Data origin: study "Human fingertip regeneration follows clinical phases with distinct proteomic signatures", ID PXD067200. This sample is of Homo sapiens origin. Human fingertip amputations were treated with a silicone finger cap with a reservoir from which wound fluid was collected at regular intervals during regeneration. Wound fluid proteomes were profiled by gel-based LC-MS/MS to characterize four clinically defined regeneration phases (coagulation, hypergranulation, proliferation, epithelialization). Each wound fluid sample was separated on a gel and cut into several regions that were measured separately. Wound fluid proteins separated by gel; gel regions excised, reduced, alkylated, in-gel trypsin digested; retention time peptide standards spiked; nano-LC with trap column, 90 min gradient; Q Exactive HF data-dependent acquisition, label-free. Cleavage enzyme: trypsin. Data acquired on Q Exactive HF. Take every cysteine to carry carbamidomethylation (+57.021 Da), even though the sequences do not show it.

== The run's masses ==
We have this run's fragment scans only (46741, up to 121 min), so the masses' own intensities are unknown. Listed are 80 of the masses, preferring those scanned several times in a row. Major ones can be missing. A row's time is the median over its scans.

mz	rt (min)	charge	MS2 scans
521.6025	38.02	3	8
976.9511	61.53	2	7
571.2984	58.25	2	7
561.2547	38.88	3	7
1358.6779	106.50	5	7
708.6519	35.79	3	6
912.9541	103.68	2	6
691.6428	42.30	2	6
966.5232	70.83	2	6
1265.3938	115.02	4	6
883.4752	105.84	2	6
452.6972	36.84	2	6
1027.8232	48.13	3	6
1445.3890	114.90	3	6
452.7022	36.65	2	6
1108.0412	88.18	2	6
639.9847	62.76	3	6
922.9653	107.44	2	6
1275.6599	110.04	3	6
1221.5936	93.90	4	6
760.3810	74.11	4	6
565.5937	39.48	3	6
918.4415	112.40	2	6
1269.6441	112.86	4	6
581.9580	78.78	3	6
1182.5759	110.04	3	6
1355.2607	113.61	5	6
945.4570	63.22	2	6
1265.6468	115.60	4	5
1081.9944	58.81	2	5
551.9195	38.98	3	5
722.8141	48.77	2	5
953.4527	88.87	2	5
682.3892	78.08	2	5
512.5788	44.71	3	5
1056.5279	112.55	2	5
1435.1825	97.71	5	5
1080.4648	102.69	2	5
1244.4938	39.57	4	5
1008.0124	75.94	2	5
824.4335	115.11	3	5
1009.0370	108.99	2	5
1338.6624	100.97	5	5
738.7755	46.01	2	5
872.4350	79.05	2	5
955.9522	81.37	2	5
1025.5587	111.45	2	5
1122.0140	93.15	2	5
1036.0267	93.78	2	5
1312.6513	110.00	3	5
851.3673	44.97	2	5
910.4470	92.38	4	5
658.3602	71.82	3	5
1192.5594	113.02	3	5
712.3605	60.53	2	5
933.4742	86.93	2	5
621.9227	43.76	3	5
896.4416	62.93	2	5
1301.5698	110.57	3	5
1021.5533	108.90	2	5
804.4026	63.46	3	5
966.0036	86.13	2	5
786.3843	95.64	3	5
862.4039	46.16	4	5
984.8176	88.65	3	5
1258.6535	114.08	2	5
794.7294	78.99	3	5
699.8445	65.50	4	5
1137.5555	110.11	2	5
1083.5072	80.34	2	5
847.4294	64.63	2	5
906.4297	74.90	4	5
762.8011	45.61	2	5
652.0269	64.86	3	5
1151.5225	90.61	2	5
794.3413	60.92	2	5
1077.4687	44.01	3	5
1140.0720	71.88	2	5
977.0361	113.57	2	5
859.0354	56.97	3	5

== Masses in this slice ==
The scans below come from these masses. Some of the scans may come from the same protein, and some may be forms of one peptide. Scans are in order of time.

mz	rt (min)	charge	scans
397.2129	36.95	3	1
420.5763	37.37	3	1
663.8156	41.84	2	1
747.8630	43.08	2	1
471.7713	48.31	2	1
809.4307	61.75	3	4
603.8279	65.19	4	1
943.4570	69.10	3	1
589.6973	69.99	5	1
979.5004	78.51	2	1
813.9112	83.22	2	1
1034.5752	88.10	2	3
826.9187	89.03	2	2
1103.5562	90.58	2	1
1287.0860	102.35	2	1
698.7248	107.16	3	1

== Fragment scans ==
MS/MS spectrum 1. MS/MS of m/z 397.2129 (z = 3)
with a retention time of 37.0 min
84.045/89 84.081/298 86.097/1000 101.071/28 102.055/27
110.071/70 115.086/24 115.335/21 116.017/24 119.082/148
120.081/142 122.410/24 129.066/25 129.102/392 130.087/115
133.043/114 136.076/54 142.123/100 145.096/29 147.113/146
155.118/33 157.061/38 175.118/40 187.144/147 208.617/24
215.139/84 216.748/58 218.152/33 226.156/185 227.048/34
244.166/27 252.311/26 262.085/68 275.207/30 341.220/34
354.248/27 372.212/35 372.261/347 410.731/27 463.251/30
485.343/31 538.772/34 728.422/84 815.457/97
Best match: ITCSGDALPKK 99%
Assignments:
imm L/I: 86.10
y1-H2O: 129.10
y3: 372.26
imm K-NH3: 84.08
internal PK: 226.16
a2: 187.14
y1: 147.11
y1-NH3: 130.09
imm C(cam): 133.04
y8: 815.46
y7: 728.42
b2: 215.14
internal TC: 262.09
y10(2+): 538.77
y4: 485.34
y2: 275.21
y3-H2O: 354.25

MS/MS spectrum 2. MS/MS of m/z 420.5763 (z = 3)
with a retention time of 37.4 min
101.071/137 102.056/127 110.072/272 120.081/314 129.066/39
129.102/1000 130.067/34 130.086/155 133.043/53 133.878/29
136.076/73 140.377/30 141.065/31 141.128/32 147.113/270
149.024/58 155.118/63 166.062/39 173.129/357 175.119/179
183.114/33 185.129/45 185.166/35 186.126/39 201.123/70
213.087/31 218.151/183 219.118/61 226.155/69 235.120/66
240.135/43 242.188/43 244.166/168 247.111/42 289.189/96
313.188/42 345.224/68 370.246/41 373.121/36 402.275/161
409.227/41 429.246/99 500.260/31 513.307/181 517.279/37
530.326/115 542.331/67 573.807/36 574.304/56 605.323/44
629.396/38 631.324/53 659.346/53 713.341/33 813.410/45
Best match: LKQM[Oxidation]NVQLAAK 99%
Assignments:
y1-H2O: 129.10
y1: 147.11
y2: 218.15
y5-NH3: 513.31
y4: 402.28
y1-NH3: 130.09
imm Q: 101.07
y5: 530.33
y3: 289.19
y2-NH3: 201.12
b5: 631.32
b2: 242.19
internal QLA: 313.19
b3: 370.25
y6: 629.40
b4: 517.28
b4-NH3: 500.26

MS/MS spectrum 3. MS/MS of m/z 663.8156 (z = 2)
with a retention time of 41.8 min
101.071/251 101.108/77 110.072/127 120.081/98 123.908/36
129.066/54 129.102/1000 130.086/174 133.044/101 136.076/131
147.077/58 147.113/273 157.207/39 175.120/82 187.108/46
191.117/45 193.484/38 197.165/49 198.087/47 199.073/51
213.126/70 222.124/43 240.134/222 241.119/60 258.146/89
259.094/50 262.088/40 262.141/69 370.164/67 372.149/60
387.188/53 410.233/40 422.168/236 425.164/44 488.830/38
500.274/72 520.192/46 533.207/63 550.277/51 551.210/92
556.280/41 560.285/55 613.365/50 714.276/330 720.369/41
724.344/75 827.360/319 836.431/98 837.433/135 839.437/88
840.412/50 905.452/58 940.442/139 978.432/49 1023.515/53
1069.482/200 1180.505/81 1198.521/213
Best match: KEEIIYECDK 99%
Assignments:
y1-H2O: 129.10
y5: 714.28
y6: 827.36
y1: 147.11
y3: 422.17
b2-H2O: 240.13
y9: 1198.52
y8: 1069.48
y1-NH3: 130.09
y7: 940.44
imm Y: 136.08
imm C(cam): 133.04
y4: 551.21
b2: 258.15
b9: 1180.51
a1: 101.11
b4: 500.27
y2: 262.14
b3-NH3: 370.16
y4-H2O: 533.21
b2-NH3: 241.12
b7: 905.45
b3: 387.19
b5: 613.37
internal EE: 259.09

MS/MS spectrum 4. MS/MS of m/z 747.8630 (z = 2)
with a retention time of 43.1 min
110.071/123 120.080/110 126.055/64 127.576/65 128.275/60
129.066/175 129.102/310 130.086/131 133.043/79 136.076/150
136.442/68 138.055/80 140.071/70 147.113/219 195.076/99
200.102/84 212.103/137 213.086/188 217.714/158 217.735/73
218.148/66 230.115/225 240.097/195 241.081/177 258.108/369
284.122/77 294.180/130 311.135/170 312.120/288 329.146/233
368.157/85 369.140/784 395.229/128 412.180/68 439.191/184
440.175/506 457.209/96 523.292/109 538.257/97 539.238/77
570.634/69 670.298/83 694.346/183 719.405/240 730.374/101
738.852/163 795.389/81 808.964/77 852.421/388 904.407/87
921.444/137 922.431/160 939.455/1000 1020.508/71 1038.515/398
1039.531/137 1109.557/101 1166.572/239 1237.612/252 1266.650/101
Best match: no peptide assigned

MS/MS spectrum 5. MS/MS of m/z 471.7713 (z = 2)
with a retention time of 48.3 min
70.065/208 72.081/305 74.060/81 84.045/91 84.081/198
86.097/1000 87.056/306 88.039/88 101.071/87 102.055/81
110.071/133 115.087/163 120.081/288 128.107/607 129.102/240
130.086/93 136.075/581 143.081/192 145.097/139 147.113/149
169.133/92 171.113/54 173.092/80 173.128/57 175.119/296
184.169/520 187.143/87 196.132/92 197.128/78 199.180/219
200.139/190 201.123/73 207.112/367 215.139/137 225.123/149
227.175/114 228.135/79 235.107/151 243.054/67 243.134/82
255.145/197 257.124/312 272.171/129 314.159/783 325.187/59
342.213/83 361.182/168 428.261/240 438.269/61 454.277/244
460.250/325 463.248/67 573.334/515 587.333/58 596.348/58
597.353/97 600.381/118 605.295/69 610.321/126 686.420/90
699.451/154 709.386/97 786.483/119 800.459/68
Best match: AANILVGER 99%
Assignments:
imm L/I: 86.10
y5: 573.33
y4: 460.25
b3: 257.12
imm N: 87.06
imm V: 72.08
y1: 175.12
b2: 143.08
y3: 361.18
a2: 115.09
imm E-H2O: 84.05
y6: 686.42
imm E: 102.06
y7: 800.46

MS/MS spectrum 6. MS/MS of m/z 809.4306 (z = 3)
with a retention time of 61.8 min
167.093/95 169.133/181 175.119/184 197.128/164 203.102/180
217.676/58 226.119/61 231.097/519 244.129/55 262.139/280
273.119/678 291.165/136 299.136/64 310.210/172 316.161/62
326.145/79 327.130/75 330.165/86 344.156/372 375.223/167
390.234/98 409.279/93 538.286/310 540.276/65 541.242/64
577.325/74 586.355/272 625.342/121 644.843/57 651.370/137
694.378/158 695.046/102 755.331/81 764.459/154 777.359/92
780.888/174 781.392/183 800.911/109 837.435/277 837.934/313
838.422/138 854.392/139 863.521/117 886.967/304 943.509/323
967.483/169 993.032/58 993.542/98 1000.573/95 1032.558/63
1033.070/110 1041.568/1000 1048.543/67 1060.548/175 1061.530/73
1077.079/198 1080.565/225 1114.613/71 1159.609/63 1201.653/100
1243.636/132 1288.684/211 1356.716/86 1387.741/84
Best match: SGQAPVLVIYEDSKRPS[Formyl]GIPER 15%; else SGQAPVLVIYEDS[Formyl]KRPSGIPER 15%; else SGQAPVLVIYEDSK[Formyl]RPSGIPER 5%
Assignments (top candidate):
b3: 273.12
b4: 344.16
y14(2+): 837.93
y1: 175.12
y13(2+): 781.39
internal PVL: 310.21
y18-H2O(2+): 1033.07
y17(2+): 993.54
internal PVLV: 409.28
b4-H2O: 326.15
b4-NH3: 327.13
b6: 540.28
a4: 316.16

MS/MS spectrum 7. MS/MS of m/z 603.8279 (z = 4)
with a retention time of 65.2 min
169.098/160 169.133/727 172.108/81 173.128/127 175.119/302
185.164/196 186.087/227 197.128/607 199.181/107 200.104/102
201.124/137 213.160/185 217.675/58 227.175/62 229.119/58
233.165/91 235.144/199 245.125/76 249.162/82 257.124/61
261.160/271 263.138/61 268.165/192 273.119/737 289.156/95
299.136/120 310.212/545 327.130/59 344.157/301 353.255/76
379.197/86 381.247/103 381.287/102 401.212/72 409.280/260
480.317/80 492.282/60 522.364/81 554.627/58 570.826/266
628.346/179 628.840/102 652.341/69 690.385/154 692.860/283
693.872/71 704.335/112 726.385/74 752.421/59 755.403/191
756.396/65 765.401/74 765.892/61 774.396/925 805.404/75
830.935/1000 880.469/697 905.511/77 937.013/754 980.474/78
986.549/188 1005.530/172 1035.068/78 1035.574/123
Best match: not identified

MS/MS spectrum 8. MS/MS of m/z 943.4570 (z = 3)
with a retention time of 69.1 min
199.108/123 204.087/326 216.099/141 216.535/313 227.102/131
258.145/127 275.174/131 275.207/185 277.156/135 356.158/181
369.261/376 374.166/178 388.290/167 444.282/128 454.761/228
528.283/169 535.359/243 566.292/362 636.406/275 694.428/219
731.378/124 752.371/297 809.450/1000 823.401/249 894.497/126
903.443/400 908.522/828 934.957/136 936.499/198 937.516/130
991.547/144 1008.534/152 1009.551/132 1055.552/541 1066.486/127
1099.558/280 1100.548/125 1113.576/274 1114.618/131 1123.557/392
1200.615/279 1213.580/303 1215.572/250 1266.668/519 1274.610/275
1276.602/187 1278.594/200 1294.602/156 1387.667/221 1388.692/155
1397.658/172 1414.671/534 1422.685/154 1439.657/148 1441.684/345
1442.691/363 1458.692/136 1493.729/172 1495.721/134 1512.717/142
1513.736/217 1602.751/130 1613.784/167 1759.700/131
Best match: SQWNNDNPLFKSATTTVMNPKFAES via the M+1 peak 35%
Assignments:
b12-NH3: 1414.67
b16(2+): 903.44
y10: 1123.56
y22(2+): 1213.58
y20(2+): 1099.56
y17(2+): 936.50
b2: 216.10
b19-H2O(2+): 1066.49

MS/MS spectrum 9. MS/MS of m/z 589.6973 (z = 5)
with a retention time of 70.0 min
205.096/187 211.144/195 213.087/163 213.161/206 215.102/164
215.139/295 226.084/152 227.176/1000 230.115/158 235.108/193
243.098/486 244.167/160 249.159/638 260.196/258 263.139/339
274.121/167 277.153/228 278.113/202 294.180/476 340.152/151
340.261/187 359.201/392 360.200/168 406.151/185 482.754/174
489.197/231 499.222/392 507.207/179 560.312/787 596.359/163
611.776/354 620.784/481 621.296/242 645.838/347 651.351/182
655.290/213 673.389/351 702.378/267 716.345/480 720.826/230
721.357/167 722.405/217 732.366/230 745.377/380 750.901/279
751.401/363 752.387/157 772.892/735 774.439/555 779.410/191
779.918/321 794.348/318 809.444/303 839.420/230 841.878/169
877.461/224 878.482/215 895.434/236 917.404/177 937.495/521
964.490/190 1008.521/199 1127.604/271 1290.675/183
Best match: KPDVSHGEM[Oxidation]VSGFGPIYNYKDTIVFK 90%
Assignments:
b12(2+): 620.78
y2: 294.18
b9(2+): 499.22
y12(2+) isotope: 751.40
b12-H2O(2+): 611.78
y10(2+): 645.84
y13(2+) isotope: 779.92
y12(2+): 750.90
y9: 1127.60
y11(2+): 702.38
y2-NH3: 277.15
y6: 722.41
y13(2+): 779.41
y10: 1290.68
b7: 721.36

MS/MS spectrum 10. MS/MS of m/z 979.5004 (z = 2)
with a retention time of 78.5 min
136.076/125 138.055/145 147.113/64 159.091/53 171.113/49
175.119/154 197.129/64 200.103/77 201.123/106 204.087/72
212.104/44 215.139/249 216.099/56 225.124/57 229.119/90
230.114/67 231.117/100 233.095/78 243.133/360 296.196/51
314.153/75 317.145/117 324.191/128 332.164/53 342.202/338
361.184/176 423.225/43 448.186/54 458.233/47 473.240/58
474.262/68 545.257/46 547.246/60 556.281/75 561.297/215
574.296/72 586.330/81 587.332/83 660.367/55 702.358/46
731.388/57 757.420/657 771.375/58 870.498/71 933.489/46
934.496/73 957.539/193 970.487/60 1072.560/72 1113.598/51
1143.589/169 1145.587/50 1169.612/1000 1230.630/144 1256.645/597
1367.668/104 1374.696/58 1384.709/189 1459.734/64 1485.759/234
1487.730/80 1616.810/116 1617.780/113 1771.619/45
Best match: EIVMTQSPP[Oxidation]TLSLSPGER 60%; else EIVMTQSPPTLSLSP[Oxidation]GER 5%
Assignments (top candidate):
y11: 1169.61
y12: 1256.65
b2: 243.13
b3: 342.20
a2: 215.14
y14: 1485.76
y13: 1384.71
y3: 361.18
y1: 175.12
b3-H2O: 324.19
internal TQS: 317.15
y15: 1616.81
internal LS: 201.12
y13-NH3: 1367.67
internal VM: 231.12
internal MT: 233.10
b5-H2O: 556.28
internal VMT-H2O: 314.15
b5: 574.30
y10: 1072.56
internal TQ: 230.11
prec-H2O(2+): 970.49
b7-H2O: 771.38
b4: 473.24
b2-H2O: 225.12
internal QS: 216.10
internal MTQS: 448.19
internal VMT: 332.16
y4: 458.23
b6: 702.36
y5: 545.26
internal TQ-H2O: 212.10

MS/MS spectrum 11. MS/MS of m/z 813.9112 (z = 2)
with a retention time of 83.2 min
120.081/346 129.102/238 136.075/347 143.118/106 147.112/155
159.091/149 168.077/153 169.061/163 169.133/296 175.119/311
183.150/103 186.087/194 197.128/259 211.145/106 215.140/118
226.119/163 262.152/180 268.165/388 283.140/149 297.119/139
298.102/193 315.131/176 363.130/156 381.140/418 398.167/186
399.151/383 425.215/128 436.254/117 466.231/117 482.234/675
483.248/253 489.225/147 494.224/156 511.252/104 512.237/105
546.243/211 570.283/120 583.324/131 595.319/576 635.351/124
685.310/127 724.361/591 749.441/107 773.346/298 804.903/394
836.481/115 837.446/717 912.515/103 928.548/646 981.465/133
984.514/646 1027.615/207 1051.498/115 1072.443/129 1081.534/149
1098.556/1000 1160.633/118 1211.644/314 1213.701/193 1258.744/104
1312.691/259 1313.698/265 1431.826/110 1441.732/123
Best match: QGETLNFLEIGYSR 99%
Assignments:
y9: 1098.56
y7: 837.45
y4: 482.23
y8: 984.51
y6: 724.36
y5: 595.32
prec-H2O(2+): 804.90
b4-NH3: 399.15
imm Y: 136.08
imm F: 120.08
y10: 1211.64
y1: 175.12
b7-NH3: 773.35
y11 isotope: 1313.70
y11: 1312.69
internal TL-H2O: 197.13
b2: 186.09
b3-NH3: 298.10
b4-H2O: 398.17
y2: 262.15
b3: 315.13
b2-NH3: 169.06
b2-H2O: 168.08
y9-NH3: 1081.53
b3-H2O: 297.12
y3: 425.22
y12: 1441.73
internal TL: 215.14
b5-NH3: 512.24
b5-H2O: 511.25

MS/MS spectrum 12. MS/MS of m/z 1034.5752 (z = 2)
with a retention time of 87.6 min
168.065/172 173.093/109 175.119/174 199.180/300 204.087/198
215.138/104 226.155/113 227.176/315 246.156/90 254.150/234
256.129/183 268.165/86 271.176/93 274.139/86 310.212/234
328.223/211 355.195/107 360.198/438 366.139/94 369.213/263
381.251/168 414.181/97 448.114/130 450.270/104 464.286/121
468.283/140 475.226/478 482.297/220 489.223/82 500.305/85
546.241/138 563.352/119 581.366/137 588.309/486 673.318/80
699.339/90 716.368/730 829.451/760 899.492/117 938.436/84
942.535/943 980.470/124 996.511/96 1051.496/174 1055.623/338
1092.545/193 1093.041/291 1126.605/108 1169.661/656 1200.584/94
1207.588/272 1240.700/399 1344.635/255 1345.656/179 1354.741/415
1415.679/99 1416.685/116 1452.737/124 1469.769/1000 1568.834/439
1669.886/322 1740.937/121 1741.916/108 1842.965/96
Best match: ILTATVDNANILLQIDNAR 99%
Assignments:
y13: 1469.77
y8: 942.54
y7: 829.45
y6: 716.37
y10: 1169.66
y5: 588.31
y4: 475.23
y14: 1568.83
y3: 360.20
y12: 1354.74
y11: 1240.70
y9: 1055.62
y15: 1669.89
b2: 227.18
a2: 199.18
b3-H2O: 310.21
b5-H2O: 482.30
b3: 328.22
internal TAT-H2O: 256.13
y1: 175.12
b4-H2O: 381.25
b6-H2O: 581.37
y13-NH3: 1452.74
y16: 1740.94
internal TA: 173.09
b11: 1126.61
internal LT: 215.14
y6-NH3: 699.34
y2: 246.16
internal TAT: 274.14
b5: 500.31

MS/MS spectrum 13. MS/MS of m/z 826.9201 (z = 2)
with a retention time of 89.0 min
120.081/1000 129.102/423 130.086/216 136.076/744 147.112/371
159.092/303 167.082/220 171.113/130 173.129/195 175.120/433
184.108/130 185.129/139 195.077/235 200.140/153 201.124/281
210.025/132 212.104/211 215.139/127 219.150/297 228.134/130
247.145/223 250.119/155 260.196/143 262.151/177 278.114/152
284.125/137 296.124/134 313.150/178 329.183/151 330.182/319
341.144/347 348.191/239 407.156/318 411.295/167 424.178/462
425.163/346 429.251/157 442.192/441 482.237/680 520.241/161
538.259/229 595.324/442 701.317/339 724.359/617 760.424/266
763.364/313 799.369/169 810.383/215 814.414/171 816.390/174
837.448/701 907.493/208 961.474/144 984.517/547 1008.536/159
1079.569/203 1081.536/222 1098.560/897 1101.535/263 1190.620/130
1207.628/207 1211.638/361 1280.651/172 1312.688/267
Compared with scan 11, this peptide measures about 26.02 Da heavier. The peaks in common include that scan's y4, y5, y6, y7, y8, y9, y10 and y11. Shifted by that mass: scan 11's b2 to 212.10, b3 to 341.14.
Best match: [Delta:H(2)C(2)]-QGETLNFLEIGYSR 85%
Assignments:
imm F: 120.08
y9: 1098.56
imm Y: 136.08
y7: 837.45
y4: 482.24
y6: 724.36
y8: 984.52
b4-H2O: 424.18
y5: 595.32
b4: 442.19
y1: 175.12
y10: 1211.64
b3: 341.14
b4-NH3: 425.16
y11: 1312.69
b2-NH3: 195.08
b5-NH3: 538.26
y9-NH3: 1081.54
b2: 212.10
a3: 313.15
y2: 262.15
b7: 816.39
b7-NH3: 799.37
internal LN-CO: 200.14
internal TLN: 329.18
internal IG: 171.11
a2: 184.11
internal LN: 228.13
internal TL: 215.14

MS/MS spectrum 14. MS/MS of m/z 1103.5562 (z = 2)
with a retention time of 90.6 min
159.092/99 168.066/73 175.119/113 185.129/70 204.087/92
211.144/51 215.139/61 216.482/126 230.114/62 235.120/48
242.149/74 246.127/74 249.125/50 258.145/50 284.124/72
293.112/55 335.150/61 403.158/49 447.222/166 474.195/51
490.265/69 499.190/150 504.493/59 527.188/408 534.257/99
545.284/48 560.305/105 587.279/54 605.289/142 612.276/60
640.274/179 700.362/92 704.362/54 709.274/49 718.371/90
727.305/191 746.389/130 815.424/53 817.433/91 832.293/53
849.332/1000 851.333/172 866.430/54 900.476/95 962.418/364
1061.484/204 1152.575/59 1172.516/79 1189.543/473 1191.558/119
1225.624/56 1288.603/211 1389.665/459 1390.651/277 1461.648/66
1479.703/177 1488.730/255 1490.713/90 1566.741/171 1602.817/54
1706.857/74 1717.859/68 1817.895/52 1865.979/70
Best match: ALGFTDIVTVQVLPQCECR 99%
Assignments:
y6: 849.33
y9: 1189.54
y11: 1389.67
y7: 962.42
y12: 1488.73
y10: 1288.60
y8: 1061.48
b6: 605.29
y1: 175.12
b9-H2O: 900.48
b7-H2O: 700.36
b8: 817.43
b7: 718.37
y9-NH3: 1172.52
b3: 242.15
b2: 185.13
b5: 490.27
y2: 335.15
b6-H2O: 587.28
y6-NH3: 832.29
y15: 1817.90
internal LP: 211.14
internal FT: 249.13

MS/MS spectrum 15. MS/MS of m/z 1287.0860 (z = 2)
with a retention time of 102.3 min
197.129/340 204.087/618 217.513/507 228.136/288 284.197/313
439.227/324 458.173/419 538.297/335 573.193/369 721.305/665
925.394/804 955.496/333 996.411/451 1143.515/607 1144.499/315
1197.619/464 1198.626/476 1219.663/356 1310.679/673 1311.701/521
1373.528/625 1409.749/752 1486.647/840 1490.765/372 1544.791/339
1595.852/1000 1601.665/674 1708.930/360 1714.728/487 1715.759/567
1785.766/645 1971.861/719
Best match: GLGGAM[Oxidation]VWALDLDDFAGFSCNQGR 90%
Assignments:
y13: 1486.65
y8: 925.39
y17: 1971.86
y14: 1601.67
y6: 721.31
y16: 1785.77
y12: 1373.53
y10: 1143.52
y15: 1714.73
b7-CH4SO: 538.30
b6-CH4SO: 439.23
b3: 228.14

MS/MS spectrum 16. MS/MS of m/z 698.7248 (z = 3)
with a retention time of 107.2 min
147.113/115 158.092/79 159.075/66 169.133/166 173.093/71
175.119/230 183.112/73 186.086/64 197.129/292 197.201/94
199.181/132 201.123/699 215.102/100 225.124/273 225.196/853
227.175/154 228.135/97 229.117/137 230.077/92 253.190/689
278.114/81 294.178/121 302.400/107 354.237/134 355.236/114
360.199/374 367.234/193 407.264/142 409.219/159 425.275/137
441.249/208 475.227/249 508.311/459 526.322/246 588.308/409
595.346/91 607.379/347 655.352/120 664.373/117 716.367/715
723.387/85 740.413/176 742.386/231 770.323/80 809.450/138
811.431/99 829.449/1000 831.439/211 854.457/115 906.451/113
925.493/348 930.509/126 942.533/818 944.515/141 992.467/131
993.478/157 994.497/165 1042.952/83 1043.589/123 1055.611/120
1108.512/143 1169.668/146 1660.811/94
Relative to scan 12, this peptide measures about 26.02 Da heavier. The peaks in common include that scan's y3, y4, y5, y6, y7, y8, y9 and y10. Moved by the same mass: scan 12's b2 to 253.19, b3 to 354.24, b5 to 526.32.
Best match: [Delta:H(2)C(2)]-ILTATVDNANILLQIDNAR 85%
Assignments:
y7: 829.45
a2: 225.20
y8: 942.53
y6: 716.37
internal TV: 201.12
b2: 253.19
b5-H2O: 508.31
y5: 588.31
y3: 360.20
b9: 925.49
b6-H2O: 607.38
y4: 475.23
b5: 526.32
y1: 175.12
b7: 740.41
internal IL: 227.18
y10: 1169.67
b4-H2O: 407.26
internal ID: 229.12
b4: 425.28
b3: 354.24
internal IL-CO: 199.18
y9: 1055.61
b8: 854.46
internal VD: 215.10
y7-H2O: 811.43
internal NI: 228.14
internal DN: 230.08
y1-NH3: 158.09
internal TV-H2O: 183.11
internal TA: 173.09
internal NA: 186.09

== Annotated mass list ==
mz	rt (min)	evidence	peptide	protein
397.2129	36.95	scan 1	ITCSGDALPKK	IGLV3-10
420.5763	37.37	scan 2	LKQM[Oxidation]NVQLAAK	HVCN1
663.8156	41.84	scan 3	KEEIIYECDK	C4BPA
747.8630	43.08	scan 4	unassigned	-
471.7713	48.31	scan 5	AANILVGER	FGR
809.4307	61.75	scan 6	SGQAPVLVIYEDSKRPS[Formyl]GIPER (only a guess)	IGLV3-10, if the peptide is right
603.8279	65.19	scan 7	unassigned	-
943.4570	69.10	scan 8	SQWNNDNPLFKSATTTVMNPKFAES via the M+1 peak (only a guess)	ITGB2, if the peptide is right
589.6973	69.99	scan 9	KPDVSHGEM[Oxidation]VSGFGPIYNYKDTIVFK	C4BPA
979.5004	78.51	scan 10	EIVMTQSPP[Oxidation]TLSLSPGER (uncertain)	IGKV3-7, if the peptide is right
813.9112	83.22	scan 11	QGETLNFLEIGYSR	ECM1
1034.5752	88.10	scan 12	ILTATVDNANILLQIDNAR	KRT17 (or a close relative)
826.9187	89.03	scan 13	[Delta:H(2)C(2)]-QGETLNFLEIGYSR	ECM1
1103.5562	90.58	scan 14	ALGFTDIVTVQVLPQCECR	ITGB2
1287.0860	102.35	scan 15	GLGGAM[Oxidation]VWALDLDDFAGFSCNQGR	CHIT1
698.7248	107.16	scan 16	[Delta:H(2)C(2)]-ILTATVDNANILLQIDNAR	KRT17 (or a close relative)

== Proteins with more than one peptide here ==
- Scans 3 and 9: 2 peptides of C4b-binding protein alpha chain (C4BPA, P04003). These scans cover residues 241-266 and 447-456 of its 597 residues.